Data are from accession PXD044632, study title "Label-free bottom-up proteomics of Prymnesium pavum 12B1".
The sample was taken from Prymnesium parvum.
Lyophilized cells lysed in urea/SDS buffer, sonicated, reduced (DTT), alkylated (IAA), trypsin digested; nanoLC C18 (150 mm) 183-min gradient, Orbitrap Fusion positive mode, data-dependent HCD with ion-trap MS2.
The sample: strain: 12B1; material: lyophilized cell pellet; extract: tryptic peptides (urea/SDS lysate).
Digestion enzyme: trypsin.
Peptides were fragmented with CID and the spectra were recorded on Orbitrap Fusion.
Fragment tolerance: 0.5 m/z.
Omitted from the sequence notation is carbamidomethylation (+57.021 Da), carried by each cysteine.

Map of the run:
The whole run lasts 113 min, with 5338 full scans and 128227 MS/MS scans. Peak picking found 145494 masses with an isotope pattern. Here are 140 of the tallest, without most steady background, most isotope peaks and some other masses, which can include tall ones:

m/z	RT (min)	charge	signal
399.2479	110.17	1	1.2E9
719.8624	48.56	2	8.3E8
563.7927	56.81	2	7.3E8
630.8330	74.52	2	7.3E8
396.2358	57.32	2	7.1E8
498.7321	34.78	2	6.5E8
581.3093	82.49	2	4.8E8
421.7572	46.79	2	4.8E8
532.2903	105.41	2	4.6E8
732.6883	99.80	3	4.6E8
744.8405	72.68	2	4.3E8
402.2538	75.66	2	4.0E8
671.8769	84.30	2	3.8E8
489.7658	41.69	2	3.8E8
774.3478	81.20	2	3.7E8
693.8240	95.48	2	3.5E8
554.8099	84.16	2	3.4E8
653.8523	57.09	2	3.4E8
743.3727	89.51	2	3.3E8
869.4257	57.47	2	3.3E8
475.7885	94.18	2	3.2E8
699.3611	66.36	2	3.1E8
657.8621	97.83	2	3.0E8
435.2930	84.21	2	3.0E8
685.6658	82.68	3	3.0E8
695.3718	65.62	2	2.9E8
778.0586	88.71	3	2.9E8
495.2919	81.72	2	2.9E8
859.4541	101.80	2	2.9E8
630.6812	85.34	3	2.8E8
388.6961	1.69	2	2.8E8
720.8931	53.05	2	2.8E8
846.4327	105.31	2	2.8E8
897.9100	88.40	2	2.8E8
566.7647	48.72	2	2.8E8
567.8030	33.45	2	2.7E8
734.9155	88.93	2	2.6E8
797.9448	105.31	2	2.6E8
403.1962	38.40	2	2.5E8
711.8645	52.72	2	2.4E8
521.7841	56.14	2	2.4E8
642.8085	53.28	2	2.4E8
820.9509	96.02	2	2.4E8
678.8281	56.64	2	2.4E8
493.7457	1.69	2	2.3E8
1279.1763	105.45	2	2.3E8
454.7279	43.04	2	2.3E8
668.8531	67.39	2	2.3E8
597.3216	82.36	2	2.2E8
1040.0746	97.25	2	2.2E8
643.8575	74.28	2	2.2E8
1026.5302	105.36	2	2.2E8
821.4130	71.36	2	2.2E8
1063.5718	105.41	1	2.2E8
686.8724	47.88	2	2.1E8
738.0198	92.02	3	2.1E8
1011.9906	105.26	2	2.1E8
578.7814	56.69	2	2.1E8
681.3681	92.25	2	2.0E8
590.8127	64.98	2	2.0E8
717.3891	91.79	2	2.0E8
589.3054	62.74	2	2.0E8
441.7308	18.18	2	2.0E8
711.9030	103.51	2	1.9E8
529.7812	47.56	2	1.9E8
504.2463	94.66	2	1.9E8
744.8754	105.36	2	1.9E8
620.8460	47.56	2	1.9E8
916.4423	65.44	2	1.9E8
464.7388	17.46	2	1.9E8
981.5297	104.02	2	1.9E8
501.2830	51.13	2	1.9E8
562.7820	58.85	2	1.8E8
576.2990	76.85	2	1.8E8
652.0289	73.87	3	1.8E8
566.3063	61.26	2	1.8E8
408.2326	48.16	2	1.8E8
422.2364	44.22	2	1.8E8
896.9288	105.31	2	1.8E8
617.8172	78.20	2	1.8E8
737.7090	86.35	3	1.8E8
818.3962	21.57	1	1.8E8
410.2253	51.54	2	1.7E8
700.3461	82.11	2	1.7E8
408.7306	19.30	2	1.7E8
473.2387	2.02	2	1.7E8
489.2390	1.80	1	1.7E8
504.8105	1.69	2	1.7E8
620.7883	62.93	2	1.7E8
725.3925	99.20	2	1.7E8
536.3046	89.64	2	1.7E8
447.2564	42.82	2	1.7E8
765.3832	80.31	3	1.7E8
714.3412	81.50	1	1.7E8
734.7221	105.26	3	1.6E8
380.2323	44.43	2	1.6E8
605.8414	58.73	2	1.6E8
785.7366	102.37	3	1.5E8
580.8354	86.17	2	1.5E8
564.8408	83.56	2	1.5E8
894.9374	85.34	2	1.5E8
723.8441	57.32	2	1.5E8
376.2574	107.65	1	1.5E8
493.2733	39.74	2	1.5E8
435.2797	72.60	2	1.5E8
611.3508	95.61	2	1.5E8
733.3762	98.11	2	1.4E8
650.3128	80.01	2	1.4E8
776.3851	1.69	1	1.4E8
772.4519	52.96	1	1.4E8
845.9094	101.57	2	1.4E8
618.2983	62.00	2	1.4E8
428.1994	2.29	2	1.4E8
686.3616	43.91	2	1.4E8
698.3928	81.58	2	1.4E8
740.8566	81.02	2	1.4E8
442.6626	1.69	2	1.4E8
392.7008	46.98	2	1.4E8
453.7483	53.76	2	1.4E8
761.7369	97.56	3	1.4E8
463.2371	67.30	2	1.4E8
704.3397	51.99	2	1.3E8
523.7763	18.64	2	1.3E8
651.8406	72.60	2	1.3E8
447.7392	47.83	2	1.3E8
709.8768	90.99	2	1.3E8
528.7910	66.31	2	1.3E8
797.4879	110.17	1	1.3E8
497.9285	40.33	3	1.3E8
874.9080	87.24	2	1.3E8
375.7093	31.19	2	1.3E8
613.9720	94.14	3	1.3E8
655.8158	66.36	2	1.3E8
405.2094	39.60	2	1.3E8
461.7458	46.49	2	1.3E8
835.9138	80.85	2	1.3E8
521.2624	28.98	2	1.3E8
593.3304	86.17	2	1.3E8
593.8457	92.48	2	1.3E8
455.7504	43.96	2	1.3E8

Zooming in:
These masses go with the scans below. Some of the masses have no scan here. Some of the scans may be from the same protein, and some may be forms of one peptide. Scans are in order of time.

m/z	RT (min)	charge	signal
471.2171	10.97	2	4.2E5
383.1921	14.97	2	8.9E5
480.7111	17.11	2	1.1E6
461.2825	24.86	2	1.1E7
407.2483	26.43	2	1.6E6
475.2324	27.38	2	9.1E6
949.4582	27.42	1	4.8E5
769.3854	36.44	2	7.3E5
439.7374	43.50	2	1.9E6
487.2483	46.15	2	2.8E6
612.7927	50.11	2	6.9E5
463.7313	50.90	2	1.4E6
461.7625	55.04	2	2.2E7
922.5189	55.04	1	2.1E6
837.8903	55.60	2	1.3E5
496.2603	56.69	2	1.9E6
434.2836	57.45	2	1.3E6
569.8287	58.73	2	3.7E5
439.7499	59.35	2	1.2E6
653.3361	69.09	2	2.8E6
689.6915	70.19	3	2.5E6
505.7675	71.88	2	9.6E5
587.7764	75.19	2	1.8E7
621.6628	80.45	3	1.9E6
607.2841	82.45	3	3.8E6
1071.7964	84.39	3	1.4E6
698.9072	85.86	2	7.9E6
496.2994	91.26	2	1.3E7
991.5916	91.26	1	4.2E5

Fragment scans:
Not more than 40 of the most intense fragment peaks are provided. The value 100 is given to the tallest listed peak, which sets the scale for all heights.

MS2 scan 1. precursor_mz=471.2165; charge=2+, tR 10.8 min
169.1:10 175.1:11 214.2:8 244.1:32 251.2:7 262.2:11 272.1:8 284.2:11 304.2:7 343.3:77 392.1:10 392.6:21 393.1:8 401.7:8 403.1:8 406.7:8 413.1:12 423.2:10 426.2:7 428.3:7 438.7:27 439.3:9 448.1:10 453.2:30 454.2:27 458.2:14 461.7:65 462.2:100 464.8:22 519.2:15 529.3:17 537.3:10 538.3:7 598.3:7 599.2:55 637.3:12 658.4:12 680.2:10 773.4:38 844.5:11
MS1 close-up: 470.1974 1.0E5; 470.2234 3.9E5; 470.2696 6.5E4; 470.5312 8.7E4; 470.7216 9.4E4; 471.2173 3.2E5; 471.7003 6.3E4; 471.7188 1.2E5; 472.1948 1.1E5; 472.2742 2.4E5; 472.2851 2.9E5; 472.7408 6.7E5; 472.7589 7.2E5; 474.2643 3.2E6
Possible identities: unassigned

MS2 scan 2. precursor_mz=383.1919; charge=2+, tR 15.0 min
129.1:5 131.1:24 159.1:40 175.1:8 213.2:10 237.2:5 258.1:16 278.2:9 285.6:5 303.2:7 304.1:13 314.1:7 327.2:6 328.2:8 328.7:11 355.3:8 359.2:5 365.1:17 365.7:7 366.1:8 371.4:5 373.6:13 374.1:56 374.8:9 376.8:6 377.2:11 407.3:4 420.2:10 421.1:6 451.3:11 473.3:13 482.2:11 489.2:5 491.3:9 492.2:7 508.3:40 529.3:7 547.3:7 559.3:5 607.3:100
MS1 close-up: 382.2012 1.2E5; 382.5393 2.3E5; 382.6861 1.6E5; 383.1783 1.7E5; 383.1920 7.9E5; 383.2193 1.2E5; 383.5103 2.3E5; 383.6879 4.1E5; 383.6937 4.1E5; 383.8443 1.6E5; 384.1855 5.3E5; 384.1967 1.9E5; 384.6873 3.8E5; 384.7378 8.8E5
Possible identities: {"SAVTEMK": "95%"}
Protein: Phospholipid/glycerol acyltransferase domain-containing protein (AB1Y20_022172, A0AB34JFK2)
Interpreted peaks:
| m/z | ion |
|---|---|
| 129.1 | y1-H2O |
| 131.1 | a2 |
| 159.1 | b2 |
| 258.1 | b3 |
| 278.2 | y2 |
| 304.1 | y5++ |
| 359.2 | b4 |
| 374.1 | precursor-H2O++ |
| 407.3 | y3 |
| 491.3 | y4-NH3 |
| 508.3 | y4 |
| 607.3 | y5 |

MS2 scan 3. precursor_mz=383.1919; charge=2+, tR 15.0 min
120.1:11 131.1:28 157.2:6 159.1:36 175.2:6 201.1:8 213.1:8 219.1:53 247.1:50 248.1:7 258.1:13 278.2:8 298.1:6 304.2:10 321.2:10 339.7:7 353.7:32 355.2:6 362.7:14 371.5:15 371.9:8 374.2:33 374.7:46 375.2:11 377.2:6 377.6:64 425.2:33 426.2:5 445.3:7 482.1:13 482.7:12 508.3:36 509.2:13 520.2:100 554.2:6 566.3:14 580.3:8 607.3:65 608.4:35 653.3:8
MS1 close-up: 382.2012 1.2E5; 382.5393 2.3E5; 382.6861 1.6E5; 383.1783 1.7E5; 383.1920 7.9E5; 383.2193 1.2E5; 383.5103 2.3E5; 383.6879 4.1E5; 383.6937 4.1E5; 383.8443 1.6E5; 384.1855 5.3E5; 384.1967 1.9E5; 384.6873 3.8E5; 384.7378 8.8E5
Same precursor as scan 2 and at about the same time. Recurring here: that scan's b2, b3, y2, y4, y5 and y5++.
Possible identities: {"SAVTEMK": "90%"}
Protein: Phospholipid/glycerol acyltransferase domain-containing protein (AB1Y20_022172, A0AB34JFK2)
Interpreted peaks:
| m/z | ion |
|---|---|
| 131.1 | a2 |
| 159.1 | b2 |
| 258.1 | b3 |
| 278.2 | y2 |
| 304.2 | y5++ |
| 339.7 | y6++ |
| 374.2 | precursor-H2O++ |
| 508.3 | y4 |
| 509.2 | y4 isotope |
| 607.3 | y5 |

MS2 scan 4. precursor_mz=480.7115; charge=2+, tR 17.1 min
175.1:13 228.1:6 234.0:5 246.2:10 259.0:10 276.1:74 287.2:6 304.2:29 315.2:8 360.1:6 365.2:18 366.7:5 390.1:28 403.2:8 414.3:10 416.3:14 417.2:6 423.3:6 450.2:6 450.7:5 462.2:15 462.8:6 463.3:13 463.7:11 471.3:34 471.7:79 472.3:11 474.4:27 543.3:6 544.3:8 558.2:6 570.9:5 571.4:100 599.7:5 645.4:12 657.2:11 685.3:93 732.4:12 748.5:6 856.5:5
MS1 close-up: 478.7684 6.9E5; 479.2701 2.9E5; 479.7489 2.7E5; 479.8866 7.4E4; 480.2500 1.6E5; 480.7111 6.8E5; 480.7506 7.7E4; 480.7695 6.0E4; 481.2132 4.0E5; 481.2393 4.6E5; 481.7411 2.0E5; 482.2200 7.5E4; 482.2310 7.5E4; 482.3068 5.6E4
Possible identities: {"DCNPAVER": "99%"}
Protein: Phospholipid/glycerol acyltransferase domain-containing protein (AB1Y20_022172, A0AB34JFK2)
Interpreted peaks:
| m/z | ion |
|---|---|
| 175.1 | y1 |
| 259.0 | b2-NH3 |
| 276.1 | b2 |
| 287.2 | y2-NH3 |
| 304.2 | y2 |
| 390.1 | b3 |
| 403.2 | y3 |
| 414.3 | y7-H2O++ |
| 423.3 | y7++ |
| 471.7 | precursor-H2O++ |
| 474.4 | y4 |
| 558.2 | b5 |
| 571.4 | y5 |
| 657.2 | b6 |
| 685.3 | y6 |

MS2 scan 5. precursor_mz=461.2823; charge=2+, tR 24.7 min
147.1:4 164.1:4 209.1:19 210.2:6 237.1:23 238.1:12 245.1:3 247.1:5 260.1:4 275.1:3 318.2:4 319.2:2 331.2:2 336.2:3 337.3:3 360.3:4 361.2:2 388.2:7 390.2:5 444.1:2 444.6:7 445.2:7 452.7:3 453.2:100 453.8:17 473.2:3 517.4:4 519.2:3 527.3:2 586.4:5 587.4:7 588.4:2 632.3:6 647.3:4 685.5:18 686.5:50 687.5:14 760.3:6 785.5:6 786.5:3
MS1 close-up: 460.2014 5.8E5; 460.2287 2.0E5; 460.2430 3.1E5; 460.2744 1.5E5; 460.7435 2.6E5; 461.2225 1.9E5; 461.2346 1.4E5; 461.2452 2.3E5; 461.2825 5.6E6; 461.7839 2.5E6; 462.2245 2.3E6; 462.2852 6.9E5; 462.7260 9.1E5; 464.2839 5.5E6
Possible identities: {"HVVIIGQR": "99%"}
Protein: 40S ribosomal protein S7 (AB1Y20_011119, A0AB34ILN5)
Interpreted peaks:
| m/z | ion |
|---|---|
| 209.1 | a2 |
| 237.1 | b2 |
| 318.2 | b3-H2O |
| 336.2 | b3 |
| 360.3 | y3 |
| 453.2 | precursor-NH3++ |
| 473.2 | y4 |
| 586.4 | y5 |
| 685.5 | y6 |

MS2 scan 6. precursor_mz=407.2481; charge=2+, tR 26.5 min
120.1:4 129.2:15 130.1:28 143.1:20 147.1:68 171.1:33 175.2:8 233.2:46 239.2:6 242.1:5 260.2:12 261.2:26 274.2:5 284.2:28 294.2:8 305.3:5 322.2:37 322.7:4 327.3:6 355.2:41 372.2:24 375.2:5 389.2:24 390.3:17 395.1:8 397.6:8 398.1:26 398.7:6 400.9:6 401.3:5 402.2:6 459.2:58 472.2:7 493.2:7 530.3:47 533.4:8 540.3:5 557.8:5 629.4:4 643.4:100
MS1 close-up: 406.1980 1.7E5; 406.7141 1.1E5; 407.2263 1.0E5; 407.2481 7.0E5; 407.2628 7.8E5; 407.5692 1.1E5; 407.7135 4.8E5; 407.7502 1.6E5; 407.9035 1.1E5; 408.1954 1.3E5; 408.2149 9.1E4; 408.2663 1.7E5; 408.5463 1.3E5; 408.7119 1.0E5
Possible identities: {"AVLAGQVR": "99%"}
Protein: NADP-dependent oxidoreductase domain-containing protein (AB1Y20_019149, A0AB34JUY5)
Interpreted peaks:
| m/z | ion |
|---|---|
| 143.1 | a2 |
| 171.1 | b2 |
| 175.2 | y1 |
| 274.2 | y2 |
| 284.2 | b3 |
| 322.2 | y6++ |
| 327.3 | a4 |
| 355.2 | b4 |
| 372.2 | y7++ |
| 398.1 | precursor-H2O++ |
| 402.2 | y3 |
| 459.2 | y4 |
| 530.3 | y5 |
| 540.3 | b6 |
| 643.4 | y6 |

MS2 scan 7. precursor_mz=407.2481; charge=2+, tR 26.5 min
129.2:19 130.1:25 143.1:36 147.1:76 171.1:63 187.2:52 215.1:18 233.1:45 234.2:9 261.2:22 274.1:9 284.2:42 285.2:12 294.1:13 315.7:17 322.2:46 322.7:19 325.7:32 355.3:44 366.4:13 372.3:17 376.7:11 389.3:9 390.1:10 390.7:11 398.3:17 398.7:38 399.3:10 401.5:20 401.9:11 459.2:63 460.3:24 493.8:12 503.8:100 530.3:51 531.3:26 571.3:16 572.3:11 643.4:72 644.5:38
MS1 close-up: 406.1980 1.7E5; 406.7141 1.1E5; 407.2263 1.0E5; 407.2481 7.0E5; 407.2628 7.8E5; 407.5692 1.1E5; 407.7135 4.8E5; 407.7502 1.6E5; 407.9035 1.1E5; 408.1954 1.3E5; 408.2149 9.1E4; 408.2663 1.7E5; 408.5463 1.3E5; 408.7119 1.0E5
Same precursor as scan 6 and at about the same time. The peaks in common include scan 6's b2, b3, b4, y2, y4, y5, y6 and y6++.
Possible identities: {"AVLAGQVR": "99%"}
Protein: NADP-dependent oxidoreductase domain-containing protein (AB1Y20_019149, A0AB34JUY5)
Interpreted peaks:
| m/z | ion |
|---|---|
| 143.1 | a2 |
| 171.1 | b2 |
| 274.1 | y2 |
| 284.2 | b3 |
| 322.2 | y6++ |
| 355.3 | b4 |
| 398.3 | precursor-H2O++ |
| 459.2 | y4 |
| 460.3 | y4 isotope |
| 530.3 | y5 |
| 643.4 | y6 |
| 644.5 | y6 isotope |

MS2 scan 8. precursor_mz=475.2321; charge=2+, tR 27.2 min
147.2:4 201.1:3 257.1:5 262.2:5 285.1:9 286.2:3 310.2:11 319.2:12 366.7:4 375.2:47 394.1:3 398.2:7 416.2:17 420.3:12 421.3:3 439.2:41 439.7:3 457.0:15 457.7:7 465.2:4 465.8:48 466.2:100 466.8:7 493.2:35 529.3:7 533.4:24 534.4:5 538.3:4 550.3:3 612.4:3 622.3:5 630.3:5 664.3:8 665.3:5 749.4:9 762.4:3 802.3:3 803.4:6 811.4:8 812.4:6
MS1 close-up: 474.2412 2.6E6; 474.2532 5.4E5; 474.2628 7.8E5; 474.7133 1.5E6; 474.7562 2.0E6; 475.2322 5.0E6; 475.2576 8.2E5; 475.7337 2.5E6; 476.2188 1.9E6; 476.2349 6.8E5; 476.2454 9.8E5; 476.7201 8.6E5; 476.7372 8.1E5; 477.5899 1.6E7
Possible identities: {"EAPNVEYK": "99%"}
Protein: 40S ribosomal protein S7 (AB1Y20_011119, A0AB34ILN5)
Interpreted peaks:
| m/z | ion |
|---|---|
| 147.2 | y1 |
| 201.1 | b2 |
| 310.2 | y2 |
| 375.2 | y6++ |
| 394.1 | b4-H2O |
| 439.2 | y3 |
| 466.2 | precursor-H2O++ |
| 493.2 | b5-H2O |
| 538.3 | y4 |
| 612.4 | a6 |
| 622.3 | b6-H2O |
| 749.4 | y6 |
| 802.3 | y7-H2O |

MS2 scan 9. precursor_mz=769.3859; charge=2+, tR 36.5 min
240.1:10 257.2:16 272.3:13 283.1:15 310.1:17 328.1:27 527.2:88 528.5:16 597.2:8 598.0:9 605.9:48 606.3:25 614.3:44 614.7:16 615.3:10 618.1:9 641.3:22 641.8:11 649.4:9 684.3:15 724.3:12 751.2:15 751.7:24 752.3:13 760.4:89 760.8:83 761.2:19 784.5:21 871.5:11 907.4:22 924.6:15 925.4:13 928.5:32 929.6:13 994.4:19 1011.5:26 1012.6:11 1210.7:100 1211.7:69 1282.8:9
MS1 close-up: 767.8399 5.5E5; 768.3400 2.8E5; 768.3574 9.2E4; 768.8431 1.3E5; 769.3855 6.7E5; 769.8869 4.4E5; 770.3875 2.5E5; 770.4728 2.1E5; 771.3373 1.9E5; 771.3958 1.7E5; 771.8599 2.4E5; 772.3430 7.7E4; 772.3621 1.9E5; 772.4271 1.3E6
Possible identities: {"QGAAPGQGSGLSPGTPR": "99%"}
Protein: Uncharacterized protein (AB1Y20_012922, A0AB34IJ79)
Interpreted peaks:
| m/z | ion |
|---|---|
| 240.1 | b3-NH3 |
| 257.2 | b3 |
| 272.3 | y2 |
| 310.1 | b4-H2O |
| 328.1 | b4 |
| 527.2 | y5 |
| 597.2 | y6-NH3 or y13-H2O++ |
| 605.9 | y13++ |
| 614.3 | y6 |
| 641.3 | y14++ |
| 649.4 | b8-H2O |
| 760.4 | precursor-H2O++ |
| 784.5 | y8 |
| 871.5 | y9 |
| 907.4 | b11-NH3 |
| 924.6 | b11 |
| 928.5 | y10 |
| 929.6 | y10 isotope |
| 994.4 | b12-NH3 |
| 1011.5 | b12 |
| 1012.6 | b12 isotope |
| 1210.7 | y13 |
| 1211.7 | y13 isotope |

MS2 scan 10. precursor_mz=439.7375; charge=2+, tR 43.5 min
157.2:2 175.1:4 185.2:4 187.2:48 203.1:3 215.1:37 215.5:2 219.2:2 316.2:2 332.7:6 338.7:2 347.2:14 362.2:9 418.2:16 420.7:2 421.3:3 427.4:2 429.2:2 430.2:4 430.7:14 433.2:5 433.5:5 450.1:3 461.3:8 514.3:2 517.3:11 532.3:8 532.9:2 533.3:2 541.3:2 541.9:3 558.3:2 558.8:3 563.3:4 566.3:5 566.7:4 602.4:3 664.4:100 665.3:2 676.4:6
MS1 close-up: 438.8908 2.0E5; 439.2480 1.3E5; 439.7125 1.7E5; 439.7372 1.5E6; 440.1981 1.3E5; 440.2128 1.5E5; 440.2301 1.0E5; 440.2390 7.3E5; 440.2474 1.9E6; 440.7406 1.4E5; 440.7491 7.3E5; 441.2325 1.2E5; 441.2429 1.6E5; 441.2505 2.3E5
Possible identities: {"TIFVAGDR": "99%"}
Protein: Phospholipid/glycerol acyltransferase domain-containing protein (AB1Y20_022172, A0AB34JFK2)
Interpreted peaks:
| m/z | ion |
|---|---|
| 175.1 | y1 |
| 187.2 | a2 |
| 215.1 | b2 |
| 332.7 | y6++ |
| 347.2 | y3 |
| 362.2 | b3 |
| 418.2 | y4 |
| 430.7 | precursor-H2O++ |
| 461.3 | b4 |
| 517.3 | y5 |
| 532.3 | b5 |
| 664.4 | y6 |
| 665.3 | y6 isotope |
| 676.4 | a7 |

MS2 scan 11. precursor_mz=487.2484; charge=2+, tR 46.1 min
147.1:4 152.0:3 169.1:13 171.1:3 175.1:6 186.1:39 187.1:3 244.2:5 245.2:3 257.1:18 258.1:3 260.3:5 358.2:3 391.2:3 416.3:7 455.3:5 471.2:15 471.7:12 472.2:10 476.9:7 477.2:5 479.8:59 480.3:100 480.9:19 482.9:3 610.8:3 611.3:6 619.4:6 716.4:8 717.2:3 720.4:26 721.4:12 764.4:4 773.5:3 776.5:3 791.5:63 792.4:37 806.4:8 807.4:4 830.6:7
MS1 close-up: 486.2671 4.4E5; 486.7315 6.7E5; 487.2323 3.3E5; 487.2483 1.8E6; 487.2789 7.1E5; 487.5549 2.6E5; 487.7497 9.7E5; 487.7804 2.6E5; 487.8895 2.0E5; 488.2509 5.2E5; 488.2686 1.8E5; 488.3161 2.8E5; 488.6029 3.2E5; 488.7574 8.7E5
Possible identities: no confident match

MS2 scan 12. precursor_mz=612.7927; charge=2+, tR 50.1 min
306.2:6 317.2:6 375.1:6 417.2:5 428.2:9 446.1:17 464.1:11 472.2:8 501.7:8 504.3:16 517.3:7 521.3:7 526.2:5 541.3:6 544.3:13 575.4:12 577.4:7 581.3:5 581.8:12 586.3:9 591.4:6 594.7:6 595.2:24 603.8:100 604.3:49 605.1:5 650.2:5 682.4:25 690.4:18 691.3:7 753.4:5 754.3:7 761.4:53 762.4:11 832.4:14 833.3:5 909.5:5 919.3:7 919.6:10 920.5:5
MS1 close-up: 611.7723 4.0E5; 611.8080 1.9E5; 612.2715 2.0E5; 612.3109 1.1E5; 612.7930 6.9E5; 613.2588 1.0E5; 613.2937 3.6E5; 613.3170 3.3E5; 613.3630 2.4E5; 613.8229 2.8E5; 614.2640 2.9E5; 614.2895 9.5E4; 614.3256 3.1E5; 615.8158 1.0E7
Possible identities: {"FGTSAADASLER": "99%"}
Protein: C2 domain-containing protein (AB1Y20_000837, A0AB34K7U2)
Interpreted peaks:
| m/z | ion |
|---|---|
| 306.2 | b3 |
| 375.1 | b4-H2O |
| 417.2 | y3 |
| 446.1 | b5-H2O |
| 464.1 | b5 |
| 504.3 | y4 |
| 517.3 | b6-H2O |
| 575.4 | y5 |
| 603.8 | precursor-H2O++ |
| 650.2 | b7 |
| 690.4 | y6 |
| 691.3 | y6 isotope |
| 761.4 | y7 |
| 762.4 | y7 isotope |
| 832.4 | y8 |
| 833.3 | y8 isotope |
| 919.6 | y9 |
| 920.5 | y9 isotope |

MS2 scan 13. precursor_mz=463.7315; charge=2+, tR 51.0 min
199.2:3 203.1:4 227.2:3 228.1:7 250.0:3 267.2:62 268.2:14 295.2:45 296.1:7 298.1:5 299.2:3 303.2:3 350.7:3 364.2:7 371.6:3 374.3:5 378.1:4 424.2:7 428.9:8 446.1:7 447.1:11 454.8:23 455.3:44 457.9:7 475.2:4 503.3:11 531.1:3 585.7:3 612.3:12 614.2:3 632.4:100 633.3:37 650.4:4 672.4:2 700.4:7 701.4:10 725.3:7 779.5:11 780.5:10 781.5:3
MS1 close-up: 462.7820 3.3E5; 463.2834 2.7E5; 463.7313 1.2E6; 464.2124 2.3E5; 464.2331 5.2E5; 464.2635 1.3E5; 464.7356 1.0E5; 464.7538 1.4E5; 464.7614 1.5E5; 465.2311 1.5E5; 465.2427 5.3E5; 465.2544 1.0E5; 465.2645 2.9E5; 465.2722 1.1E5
Possible identities: {"FFEEAGVK": "99%"}
Protein: NADP-dependent oxidoreductase domain-containing protein (AB1Y20_019149, A0AB34JUY5)
Interpreted peaks:
| m/z | ion |
|---|---|
| 267.2 | a2 |
| 295.2 | b2 |
| 303.2 | y3 |
| 374.3 | y4 |
| 424.2 | b3 |
| 454.8 | precursor-H2O++ |
| 503.3 | y5 |
| 632.4 | y6 |
| 633.3 | y6 isotope |
| 779.5 | y7 |

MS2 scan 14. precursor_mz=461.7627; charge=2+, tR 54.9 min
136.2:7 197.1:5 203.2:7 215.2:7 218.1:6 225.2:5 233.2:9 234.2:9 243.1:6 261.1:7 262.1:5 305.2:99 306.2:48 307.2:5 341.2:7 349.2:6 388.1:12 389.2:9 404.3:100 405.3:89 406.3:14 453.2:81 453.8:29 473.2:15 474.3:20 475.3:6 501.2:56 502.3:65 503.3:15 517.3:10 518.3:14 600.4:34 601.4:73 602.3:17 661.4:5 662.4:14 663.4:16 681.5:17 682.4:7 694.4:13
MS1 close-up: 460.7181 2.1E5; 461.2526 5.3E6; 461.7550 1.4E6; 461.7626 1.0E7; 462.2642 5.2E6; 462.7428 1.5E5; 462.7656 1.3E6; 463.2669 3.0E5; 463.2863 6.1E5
Possible identities: {"ELYIVSAK": "99%"}
Protein: 40S ribosomal protein S7 (AB1Y20_011119, A0AB34ILN5)
Interpreted peaks:
| m/z | ion |
|---|---|
| 136.2 | immonium Y |
| 215.2 | a2 |
| 218.1 | y2 |
| 225.2 | b2-H2O |
| 243.1 | b2 |
| 305.2 | y3 |
| 388.1 | b3-H2O |
| 404.3 | y4 |
| 453.2 | precursor-H2O++ |
| 501.2 | b4-H2O |
| 517.3 | y5 |
| 600.4 | b5-H2O |
| 662.4 | y6-H2O |
| 663.4 | y6-NH3 |

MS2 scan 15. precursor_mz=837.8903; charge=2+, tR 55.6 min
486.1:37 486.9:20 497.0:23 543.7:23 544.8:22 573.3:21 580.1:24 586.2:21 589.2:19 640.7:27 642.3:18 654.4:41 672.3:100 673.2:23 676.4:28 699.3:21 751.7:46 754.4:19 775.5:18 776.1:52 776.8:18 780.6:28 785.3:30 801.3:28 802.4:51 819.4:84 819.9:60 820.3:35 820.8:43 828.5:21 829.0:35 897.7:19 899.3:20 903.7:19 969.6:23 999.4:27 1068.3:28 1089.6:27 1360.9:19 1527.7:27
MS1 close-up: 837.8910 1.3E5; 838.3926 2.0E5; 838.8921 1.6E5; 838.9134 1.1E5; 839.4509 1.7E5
Possible identities: {"WGAAAEDANLSSQQAR": "90%"}
Protein: Crossover junction endonuclease MUS81 (AB1Y20_022862, A0AB34JCG3)
Interpreted peaks:
| m/z | ion |
|---|---|
| 586.2 | b6 |
| 589.2 | y5 |
| 676.4 | y6 |
| 754.4 | b8-H2O |
| 829.0 | precursor-H2O++ |
| 999.4 | b10 |
| 1089.6 | y10 |
| 1360.9 | y13 |

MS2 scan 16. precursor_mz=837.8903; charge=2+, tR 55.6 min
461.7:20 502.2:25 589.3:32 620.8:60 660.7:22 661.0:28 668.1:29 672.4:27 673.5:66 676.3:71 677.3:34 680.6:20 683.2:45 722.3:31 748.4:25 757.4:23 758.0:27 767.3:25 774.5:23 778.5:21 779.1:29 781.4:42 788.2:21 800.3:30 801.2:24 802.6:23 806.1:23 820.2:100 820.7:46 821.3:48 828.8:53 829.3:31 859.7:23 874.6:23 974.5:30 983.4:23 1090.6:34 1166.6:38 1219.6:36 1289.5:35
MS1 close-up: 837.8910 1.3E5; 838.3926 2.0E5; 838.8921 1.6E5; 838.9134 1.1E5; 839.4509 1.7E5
Possible identities: {"WGAAAEDANLSSQQAR": "90%"}
Protein: Crossover junction endonuclease MUS81 (AB1Y20_022862, A0AB34JCG3)
Interpreted peaks:
| m/z | ion |
|---|---|
| 502.2 | y4 |
| 589.3 | y5 |
| 676.3 | y6 |
| 677.3 | y6 isotope |
| 683.2 | b7-H2O |
| 828.8 | precursor-H2O++ |
| 974.5 | y9 |
| 1289.5 | y12 |

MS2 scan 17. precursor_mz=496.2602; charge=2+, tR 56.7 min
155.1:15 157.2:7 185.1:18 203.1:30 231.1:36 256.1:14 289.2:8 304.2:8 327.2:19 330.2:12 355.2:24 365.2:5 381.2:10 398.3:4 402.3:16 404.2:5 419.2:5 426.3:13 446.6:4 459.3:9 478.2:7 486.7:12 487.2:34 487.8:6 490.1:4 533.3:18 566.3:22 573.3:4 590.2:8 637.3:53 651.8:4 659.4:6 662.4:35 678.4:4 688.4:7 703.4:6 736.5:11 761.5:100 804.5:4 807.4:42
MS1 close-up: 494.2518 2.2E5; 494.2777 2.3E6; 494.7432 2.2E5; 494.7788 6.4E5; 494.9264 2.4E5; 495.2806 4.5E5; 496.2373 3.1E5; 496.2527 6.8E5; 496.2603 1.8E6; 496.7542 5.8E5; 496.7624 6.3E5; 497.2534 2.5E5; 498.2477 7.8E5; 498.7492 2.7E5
Possible identities: {"LAAVAFDER": "99%"}
Protein: Sas10 C-terminal domain-containing protein (AB1Y20_001827, A0AB34KDJ5)
Interpreted peaks:
| m/z | ion |
|---|---|
| 185.1 | b2 |
| 256.1 | b3 |
| 304.2 | y2 |
| 327.2 | a4 |
| 355.2 | b4 |
| 398.3 | a5 |
| 404.2 | y7++ |
| 419.2 | y3 |
| 426.3 | b5 |
| 487.2 | precursor-H2O++ |
| 566.3 | y4 |
| 573.3 | b6 |
| 637.3 | y5 |
| 688.4 | b7 |
| 736.5 | y6 |
| 807.4 | y7 |

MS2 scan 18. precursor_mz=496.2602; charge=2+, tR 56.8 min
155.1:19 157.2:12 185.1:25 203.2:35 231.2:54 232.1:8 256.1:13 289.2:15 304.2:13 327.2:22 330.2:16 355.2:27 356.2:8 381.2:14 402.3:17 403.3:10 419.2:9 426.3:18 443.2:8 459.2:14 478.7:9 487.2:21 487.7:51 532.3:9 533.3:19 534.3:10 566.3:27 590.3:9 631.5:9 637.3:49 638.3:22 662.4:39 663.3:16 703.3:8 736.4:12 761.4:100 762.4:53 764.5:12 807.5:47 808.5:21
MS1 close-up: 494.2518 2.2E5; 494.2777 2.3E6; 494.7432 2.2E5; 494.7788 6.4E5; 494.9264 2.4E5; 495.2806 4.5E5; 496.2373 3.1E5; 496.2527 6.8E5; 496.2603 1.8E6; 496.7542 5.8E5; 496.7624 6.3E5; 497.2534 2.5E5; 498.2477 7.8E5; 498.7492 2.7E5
The same precursor as scan 17 and at about the same time. The peaks in common include scan 17's b4, b5, y2, y3, y4, y5, y6 and y7.
Possible identities: {"LAAVAFDER": "99%"}
Protein: Sas10 C-terminal domain-containing protein (AB1Y20_001827, A0AB34KDJ5)
Interpreted peaks:
| m/z | ion |
|---|---|
| 157.2 | a2 |
| 185.1 | b2 |
| 256.1 | b3 |
| 304.2 | y2 |
| 327.2 | a4 |
| 355.2 | b4 |
| 356.2 | b4 isotope |
| 419.2 | y3 |
| 426.3 | b5 |
| 487.7 | precursor-H2O++ |
| 566.3 | y4 |
| 637.3 | y5 |
| 638.3 | y5 isotope |
| 736.4 | y6 |
| 807.5 | y7 |
| 808.5 | y7 isotope |

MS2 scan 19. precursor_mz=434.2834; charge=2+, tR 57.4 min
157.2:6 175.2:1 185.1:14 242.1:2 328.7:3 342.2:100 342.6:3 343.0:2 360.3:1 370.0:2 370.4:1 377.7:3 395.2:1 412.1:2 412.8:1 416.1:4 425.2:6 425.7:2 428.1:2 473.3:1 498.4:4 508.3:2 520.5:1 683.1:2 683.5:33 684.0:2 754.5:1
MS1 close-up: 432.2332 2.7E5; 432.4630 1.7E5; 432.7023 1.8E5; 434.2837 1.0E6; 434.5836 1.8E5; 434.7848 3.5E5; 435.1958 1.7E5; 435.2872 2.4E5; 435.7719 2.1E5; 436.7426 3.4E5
Possible identities: {"LAPLLAAAK": "99%"}
Protein: Sas10 C-terminal domain-containing protein (AB1Y20_001827, A0AB34KDJ5)
Interpreted peaks:
| m/z | ion |
|---|---|
| 157.2 | a2 |
| 185.1 | b2 |
| 342.2 | y7++ |
| 377.7 | y8++ |
| 395.2 | b4 |
| 425.2 | precursor-H2O++ |
| 508.3 | b5 |
| 683.5 | y7 |

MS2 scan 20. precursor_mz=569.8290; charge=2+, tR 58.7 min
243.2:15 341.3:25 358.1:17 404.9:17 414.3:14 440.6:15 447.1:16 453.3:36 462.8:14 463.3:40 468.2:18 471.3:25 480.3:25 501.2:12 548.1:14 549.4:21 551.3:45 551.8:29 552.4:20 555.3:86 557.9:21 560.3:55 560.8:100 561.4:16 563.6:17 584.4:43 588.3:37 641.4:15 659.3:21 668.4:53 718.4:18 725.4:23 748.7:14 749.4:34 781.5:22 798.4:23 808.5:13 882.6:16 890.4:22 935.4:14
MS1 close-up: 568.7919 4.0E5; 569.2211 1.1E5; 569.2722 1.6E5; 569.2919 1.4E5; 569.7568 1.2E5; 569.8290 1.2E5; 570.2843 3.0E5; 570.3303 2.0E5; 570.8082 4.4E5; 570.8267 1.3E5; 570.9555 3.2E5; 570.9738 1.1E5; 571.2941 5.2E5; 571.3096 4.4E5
Possible identities: {"NAATILPPVSR": "90%"}
Protein: C2 domain-containing protein (AB1Y20_000837, A0AB34K7U2)
Interpreted peaks:
| m/z | ion |
|---|---|
| 341.3 | b4-NH3 |
| 358.1 | b4 |
| 453.3 | b5-H2O |
| 471.3 | b5 |
| 555.3 | y5 |
| 560.8 | precursor-H2O++ |
| 584.4 | b6 |
| 668.4 | y6 |
| 781.5 | y7 |
| 882.6 | y8 |

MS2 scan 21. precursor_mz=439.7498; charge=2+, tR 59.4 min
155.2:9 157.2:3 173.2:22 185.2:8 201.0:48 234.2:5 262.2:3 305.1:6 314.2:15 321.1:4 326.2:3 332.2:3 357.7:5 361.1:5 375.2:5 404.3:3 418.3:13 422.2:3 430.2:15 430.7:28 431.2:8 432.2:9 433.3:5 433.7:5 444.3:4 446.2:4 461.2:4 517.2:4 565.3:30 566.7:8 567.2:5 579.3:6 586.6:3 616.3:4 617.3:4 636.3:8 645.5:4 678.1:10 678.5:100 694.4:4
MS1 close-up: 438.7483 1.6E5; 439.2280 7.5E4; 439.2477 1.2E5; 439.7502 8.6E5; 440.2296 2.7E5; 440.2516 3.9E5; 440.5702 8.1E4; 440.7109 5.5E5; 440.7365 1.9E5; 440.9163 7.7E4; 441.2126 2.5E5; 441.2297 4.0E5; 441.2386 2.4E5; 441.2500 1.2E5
Possible identities: {"AELFLASK": "99%"}
Protein: NADP-dependent oxidoreductase domain-containing protein (AB1Y20_019149, A0AB34JUY5)
Interpreted peaks:
| m/z | ion |
|---|---|
| 173.2 | a2 |
| 201.0 | b2 |
| 234.2 | y2 |
| 305.1 | y3 |
| 314.2 | b3 |
| 404.3 | y7++ |
| 418.3 | y4 |
| 430.7 | precursor-H2O++ |
| 461.2 | b4 |
| 565.3 | y5 |
| 617.3 | a6 |
| 645.5 | b6 |
| 678.5 | y6 |

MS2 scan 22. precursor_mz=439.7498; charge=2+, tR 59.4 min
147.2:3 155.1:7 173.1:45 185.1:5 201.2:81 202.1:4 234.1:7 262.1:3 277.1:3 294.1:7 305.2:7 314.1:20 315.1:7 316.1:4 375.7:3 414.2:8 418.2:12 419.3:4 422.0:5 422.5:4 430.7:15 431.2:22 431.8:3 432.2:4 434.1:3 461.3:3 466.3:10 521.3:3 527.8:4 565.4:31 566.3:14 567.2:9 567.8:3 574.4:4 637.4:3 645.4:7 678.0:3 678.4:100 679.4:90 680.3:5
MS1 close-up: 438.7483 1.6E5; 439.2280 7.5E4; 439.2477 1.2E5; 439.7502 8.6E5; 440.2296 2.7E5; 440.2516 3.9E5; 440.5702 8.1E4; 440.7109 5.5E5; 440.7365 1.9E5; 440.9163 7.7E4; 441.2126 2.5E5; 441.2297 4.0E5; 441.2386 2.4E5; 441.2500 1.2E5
The same precursor as scan 21 and at about the same time. The peaks in common include that scan's b3, b4, b6, y2, y3, y4, y5 and y6.
Possible identities: {"AELFLASK": "99%"}
Protein: NADP-dependent oxidoreductase domain-containing protein (AB1Y20_019149, A0AB34JUY5)
Interpreted peaks:
| m/z | ion |
|---|---|
| 147.2 | y1 |
| 173.1 | a2 |
| 201.2 | b2 |
| 234.1 | y2 |
| 305.2 | y3 |
| 314.1 | b3 |
| 418.2 | y4 |
| 419.3 | y4 isotope |
| 430.7 | precursor-H2O++ |
| 461.3 | b4 |
| 565.4 | y5 |
| 566.3 | y5 isotope |
| 574.4 | b5 |
| 645.4 | b6 |
| 678.4 | y6 |

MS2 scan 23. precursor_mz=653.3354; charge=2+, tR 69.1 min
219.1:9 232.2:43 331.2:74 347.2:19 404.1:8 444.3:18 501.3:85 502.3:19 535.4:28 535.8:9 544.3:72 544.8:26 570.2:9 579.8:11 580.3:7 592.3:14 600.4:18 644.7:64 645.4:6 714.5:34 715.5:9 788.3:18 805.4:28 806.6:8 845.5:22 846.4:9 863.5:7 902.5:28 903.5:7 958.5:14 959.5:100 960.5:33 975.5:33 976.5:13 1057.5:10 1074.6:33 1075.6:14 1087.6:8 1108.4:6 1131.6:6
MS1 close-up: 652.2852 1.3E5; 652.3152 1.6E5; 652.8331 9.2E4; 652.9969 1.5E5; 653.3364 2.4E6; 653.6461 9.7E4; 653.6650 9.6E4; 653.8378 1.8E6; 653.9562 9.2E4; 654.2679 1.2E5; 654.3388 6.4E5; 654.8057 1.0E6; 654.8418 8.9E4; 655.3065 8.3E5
Possible identities: {"FAQGGMNVGIVGR": "99%"}
Protein: Uncharacterized protein (AB1Y20_021467, A0AB34JK76)
Interpreted peaks:
| m/z | ion |
|---|---|
| 219.1 | b2 |
| 232.2 | y2 |
| 331.2 | y3 |
| 347.2 | b3 |
| 404.1 | b4 |
| 444.3 | y4 |
| 501.3 | y5 |
| 502.3 | y5 isotope |
| 544.3 | y11++ |
| 579.8 | y12++ |
| 592.3 | b6 |
| 600.4 | y6 |
| 644.7 | precursor-H2O++ |
| 714.5 | y7 |
| 715.5 | y7 isotope |
| 788.3 | b8-NH3 |
| 805.4 | b8 |
| 806.6 | b8 isotope |
| 845.5 | y8 |
| 846.4 | y8 isotope |
| 902.5 | y9 |
| 903.5 | y9 isotope |
| 958.5 | b10-NH3 |
| 959.5 | y10 |
| 960.5 | y10 isotope |
| 975.5 | b10 |
| 976.5 | b10 isotope |
| 1057.5 | b11-NH3 |
| 1074.6 | b11 |
| 1075.6 | b11 isotope |
| 1087.6 | y11 |
| 1131.6 | b12 |

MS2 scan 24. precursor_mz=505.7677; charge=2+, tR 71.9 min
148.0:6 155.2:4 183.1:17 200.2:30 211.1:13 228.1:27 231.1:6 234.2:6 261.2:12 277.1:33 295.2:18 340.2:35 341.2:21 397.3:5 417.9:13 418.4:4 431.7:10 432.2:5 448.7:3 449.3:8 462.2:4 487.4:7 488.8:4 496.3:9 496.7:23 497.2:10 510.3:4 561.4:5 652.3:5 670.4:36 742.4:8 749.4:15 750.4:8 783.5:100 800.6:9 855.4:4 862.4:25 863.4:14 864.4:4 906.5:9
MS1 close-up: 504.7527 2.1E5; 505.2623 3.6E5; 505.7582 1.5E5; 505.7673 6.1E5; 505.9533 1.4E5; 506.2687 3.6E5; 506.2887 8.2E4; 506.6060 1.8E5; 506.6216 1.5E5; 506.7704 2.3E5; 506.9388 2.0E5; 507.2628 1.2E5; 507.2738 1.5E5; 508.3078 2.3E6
Possible identities: {"NLLCIYSK": "99%"}
Protein: Phospholipid/glycerol acyltransferase domain-containing protein (AB1Y20_022172, A0AB34JFK2)
Interpreted peaks:
| m/z | ion |
|---|---|
| 200.2 | a2 |
| 211.1 | b2-NH3 |
| 228.1 | b2 |
| 234.2 | y2 |
| 397.3 | y3 |
| 448.7 | y7++ |
| 496.7 | precursor-H2O++ |
| 510.3 | y4 |
| 652.3 | y5-H2O |
| 670.4 | y5 |
| 749.4 | a6 |
| 783.5 | y6 |

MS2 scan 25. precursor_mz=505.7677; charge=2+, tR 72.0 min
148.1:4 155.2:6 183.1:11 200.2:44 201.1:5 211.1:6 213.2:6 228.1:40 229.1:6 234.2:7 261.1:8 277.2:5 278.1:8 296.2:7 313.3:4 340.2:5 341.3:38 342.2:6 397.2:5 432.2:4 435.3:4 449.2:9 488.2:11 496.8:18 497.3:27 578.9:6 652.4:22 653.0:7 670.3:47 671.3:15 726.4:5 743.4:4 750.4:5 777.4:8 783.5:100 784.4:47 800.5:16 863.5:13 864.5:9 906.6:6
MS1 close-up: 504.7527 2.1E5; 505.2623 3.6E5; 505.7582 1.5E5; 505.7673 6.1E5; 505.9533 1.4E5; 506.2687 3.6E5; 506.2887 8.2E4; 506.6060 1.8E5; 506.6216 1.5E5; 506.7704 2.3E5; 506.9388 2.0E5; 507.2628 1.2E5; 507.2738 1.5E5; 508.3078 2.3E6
Same precursor as scan 24 and at about the same time. Recurring here: scan 24's b2, y2, y3, y5, y6 and y7++.
Possible identities: {"NLLCIYSK": "99%"}
Protein: Phospholipid/glycerol acyltransferase domain-containing protein (AB1Y20_022172, A0AB34JFK2)
Interpreted peaks:
| m/z | ion |
|---|---|
| 200.2 | a2 |
| 211.1 | b2-NH3 |
| 228.1 | b2 |
| 234.2 | y2 |
| 313.3 | a3 |
| 341.3 | b3 |
| 397.2 | y3 |
| 449.2 | y7++ |
| 496.8 | precursor-H2O++ |
| 652.4 | y5-H2O |
| 670.3 | y5 |
| 671.3 | y5 isotope |
| 777.4 | b6 |
| 783.5 | y6 |
| 784.4 | y6 isotope |

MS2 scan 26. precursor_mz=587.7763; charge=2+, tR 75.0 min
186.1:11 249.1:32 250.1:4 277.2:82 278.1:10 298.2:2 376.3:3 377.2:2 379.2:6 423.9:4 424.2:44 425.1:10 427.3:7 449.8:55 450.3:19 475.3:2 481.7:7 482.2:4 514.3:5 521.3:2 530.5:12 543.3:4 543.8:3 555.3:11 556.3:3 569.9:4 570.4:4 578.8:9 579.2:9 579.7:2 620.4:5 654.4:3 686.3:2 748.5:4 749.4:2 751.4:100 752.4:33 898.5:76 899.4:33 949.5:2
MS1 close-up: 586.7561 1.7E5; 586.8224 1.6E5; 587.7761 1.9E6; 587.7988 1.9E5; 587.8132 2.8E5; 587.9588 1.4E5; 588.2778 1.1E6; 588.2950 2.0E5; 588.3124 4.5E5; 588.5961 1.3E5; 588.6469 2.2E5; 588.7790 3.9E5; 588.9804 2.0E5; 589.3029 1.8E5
Possible identities: {"FEFPVQEHAA": "99%"}
Protein: 40S ribosomal protein S7 (AB1Y20_011119, A0AB34ILN5)
Interpreted peaks:
| m/z | ion |
|---|---|
| 249.1 | a2 |
| 277.2 | b2 |
| 298.2 | y3 |
| 376.3 | y7++ |
| 424.2 | b3 |
| 425.1 | b3 isotope |
| 427.3 | y4 |
| 449.8 | y8++ |
| 514.3 | y9++ |
| 521.3 | b4 |
| 555.3 | y5 |
| 556.3 | y5 isotope |
| 578.8 | precursor-H2O++ |
| 620.4 | b5 |
| 654.4 | y6 |
| 748.5 | b6 |
| 749.4 | b6 isotope |
| 751.4 | y7 |
| 752.4 | y7 isotope |
| 898.5 | y8 |
| 899.4 | y8 isotope |

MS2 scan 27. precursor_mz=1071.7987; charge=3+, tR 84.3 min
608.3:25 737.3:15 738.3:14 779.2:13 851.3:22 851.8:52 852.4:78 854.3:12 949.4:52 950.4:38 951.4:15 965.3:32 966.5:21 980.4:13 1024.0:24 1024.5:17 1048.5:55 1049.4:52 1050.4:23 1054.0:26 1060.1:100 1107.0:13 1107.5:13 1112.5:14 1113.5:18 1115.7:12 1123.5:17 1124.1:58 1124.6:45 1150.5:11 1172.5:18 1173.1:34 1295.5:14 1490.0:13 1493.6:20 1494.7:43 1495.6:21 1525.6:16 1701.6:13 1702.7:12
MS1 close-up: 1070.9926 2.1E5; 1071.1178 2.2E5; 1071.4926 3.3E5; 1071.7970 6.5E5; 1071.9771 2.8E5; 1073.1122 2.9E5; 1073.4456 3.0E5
Possible identities: {"GEEAEASGGEGGEGGGGEAVAEDPFYEEAVARK at M+2": "50%", "GM[+15.9949]CATTFGMHRTYAHHTLVRCYTHMGT": "15%"}
Protein: Sas10 C-terminal domain-containing protein (AB1Y20_001827, A0AB34KDJ5), if the peptide is right
Interpreted peaks under the best match:
| m/z | ion |
|---|---|
| 965.3 | y8 |
| 966.5 | y8 isotope |
| 1112.5 | y9 |
| 1124.1 | b25++ |

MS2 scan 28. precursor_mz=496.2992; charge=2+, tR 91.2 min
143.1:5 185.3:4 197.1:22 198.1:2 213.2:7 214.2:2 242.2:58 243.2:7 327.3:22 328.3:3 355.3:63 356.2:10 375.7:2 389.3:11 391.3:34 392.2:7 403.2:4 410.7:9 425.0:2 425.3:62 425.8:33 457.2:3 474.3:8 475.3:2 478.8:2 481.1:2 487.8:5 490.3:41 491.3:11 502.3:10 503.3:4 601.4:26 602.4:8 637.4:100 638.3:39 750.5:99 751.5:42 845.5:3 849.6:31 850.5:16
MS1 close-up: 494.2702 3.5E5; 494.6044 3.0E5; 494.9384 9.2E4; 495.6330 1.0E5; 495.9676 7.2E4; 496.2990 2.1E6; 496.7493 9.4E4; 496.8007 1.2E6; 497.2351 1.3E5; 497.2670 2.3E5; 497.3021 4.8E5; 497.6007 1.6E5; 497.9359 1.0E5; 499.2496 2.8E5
Possible identities: {"AAVIFVPFK": "99%"}
Protein: 40S ribosomal protein S7 (AB1Y20_011119, A0AB34ILN5)
Interpreted peaks:
| m/z | ion |
|---|---|
| 143.1 | b2 |
| 242.2 | b3 |
| 327.3 | a4 |
| 355.3 | b4 |
| 356.2 | b4 isotope |
| 375.7 | y6++ |
| 391.3 | y3 |
| 392.2 | y3 isotope |
| 425.3 | y7++ |
| 474.3 | a5 |
| 490.3 | y4 |
| 491.3 | y4 isotope |
| 502.3 | b5 |
| 503.3 | b5 isotope |
| 601.4 | b6 |
| 602.4 | b6 isotope |
| 637.4 | y5 |
| 638.3 | y5 isotope |
| 750.5 | y6 |
| 751.5 | y6 isotope |
| 845.5 | b8 |
| 849.6 | y7 |
| 850.5 | y7 isotope |

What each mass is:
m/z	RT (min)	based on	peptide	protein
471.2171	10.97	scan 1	unknown	-
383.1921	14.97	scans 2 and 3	SAVTEMK	Phospholipid/glycerol acyltransferase domain-containing protein (A0AB34JFK2)
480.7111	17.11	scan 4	DCNPAVER	Phospholipid/glycerol acyltransferase domain-containing protein (A0AB34JFK2)
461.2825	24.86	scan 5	HVVIIGQR	40S ribosomal protein S7 (A0AB34ILN5)
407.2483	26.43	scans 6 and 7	AVLAGQVR	NADP-dependent oxidoreductase domain-containing protein (A0AB34JUY5)
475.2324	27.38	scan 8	EAPNVEYK	40S ribosomal protein S7 (A0AB34ILN5)
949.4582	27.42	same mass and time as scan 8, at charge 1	EAPNVEYK	40S ribosomal protein S7 (A0AB34ILN5)
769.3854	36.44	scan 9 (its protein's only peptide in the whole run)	QGAAPGQGSGLSPGTPR	Uncharacterized protein (A0AB34IJ79) (rests on one peptide)
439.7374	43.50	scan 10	TIFVAGDR	Phospholipid/glycerol acyltransferase domain-containing protein (A0AB34JFK2)
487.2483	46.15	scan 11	unknown	-
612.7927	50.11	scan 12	FGTSAADASLER	C2 domain-containing protein (A0AB34K7U2)
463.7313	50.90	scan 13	FFEEAGVK	NADP-dependent oxidoreductase domain-containing protein (A0AB34JUY5)
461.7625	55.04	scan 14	ELYIVSAK	40S ribosomal protein S7 (A0AB34ILN5)
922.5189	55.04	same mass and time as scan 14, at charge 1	ELYIVSAK	40S ribosomal protein S7 (A0AB34ILN5)
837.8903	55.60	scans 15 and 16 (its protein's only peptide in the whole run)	WGAAAEDANLSSQQAR	Crossover junction endonuclease MUS81 (A0AB34JCG3) (rests on one peptide)
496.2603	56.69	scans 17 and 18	LAAVAFDER	Sas10 C-terminal domain-containing protein (A0AB34KDJ5)
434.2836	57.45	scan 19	LAPLLAAAK	Sas10 C-terminal domain-containing protein (A0AB34KDJ5)
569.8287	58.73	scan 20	NAATILPPVSR	C2 domain-containing protein (A0AB34K7U2)
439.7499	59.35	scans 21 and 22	AELFLASK	NADP-dependent oxidoreductase domain-containing protein (A0AB34JUY5)
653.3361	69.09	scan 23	FAQGGMNVGIVGR	Uncharacterized protein (A0AB34JK76)
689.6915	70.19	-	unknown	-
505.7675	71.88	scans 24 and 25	NLLCIYSK	Phospholipid/glycerol acyltransferase domain-containing protein (A0AB34JFK2)
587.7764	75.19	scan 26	FEFPVQEHAA	40S ribosomal protein S7 (A0AB34ILN5)
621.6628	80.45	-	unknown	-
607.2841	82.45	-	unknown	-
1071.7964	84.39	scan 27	GEEAEASGGEGGEGGGGEAVAEDPFYEEAVARK at M+2 (uncertain)	Sas10 C-terminal domain-containing protein (A0AB34KDJ5), if the peptide is right
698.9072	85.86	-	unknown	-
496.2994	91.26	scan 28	AAVIFVPFK	40S ribosomal protein S7 (A0AB34ILN5)
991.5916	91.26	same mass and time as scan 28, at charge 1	AAVIFVPFK	40S ribosomal protein S7 (A0AB34ILN5)

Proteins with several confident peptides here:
- Scans 2, 3, 4, 10, 24 and 25: 4 peptides of Phospholipid/glycerol acyltransferase domain-containing protein (AB1Y20_022172, A0AB34JFK2). These scans cover residues 41-47, 203-210, 225-232 and 367-374 of its 402 residues.
- Scans 5, 8, 14, 26 and 28: 5 peptides of 40S ribosomal protein S7 (AB1Y20_011119, A0AB34ILN5). These scans cover residues 42-49, 58-66, 90-97, 160-167 and 185-194 of its 194 residues.
- Scans 6, 7, 13, 21 and 22: 3 peptides of NADP-dependent oxidoreductase domain-containing protein (AB1Y20_019149, A0AB34JUY5). These scans cover residues 110-117, 169-176 and 218-225 of its 338 residues.
- Scans 12 and 20: 2 peptides of C2 domain-containing protein (AB1Y20_000837, A0AB34K7U2). These scans cover residues 536-547 and 902-912 of its 1472 residues.
- Scans 17, 18 and 19: 2 peptides of Sas10 C-terminal domain-containing protein (AB1Y20_001827, A0AB34KDJ5). These scans cover residues 247-255 and 371-379 of its 682 residues. Scan 27 may belong here too.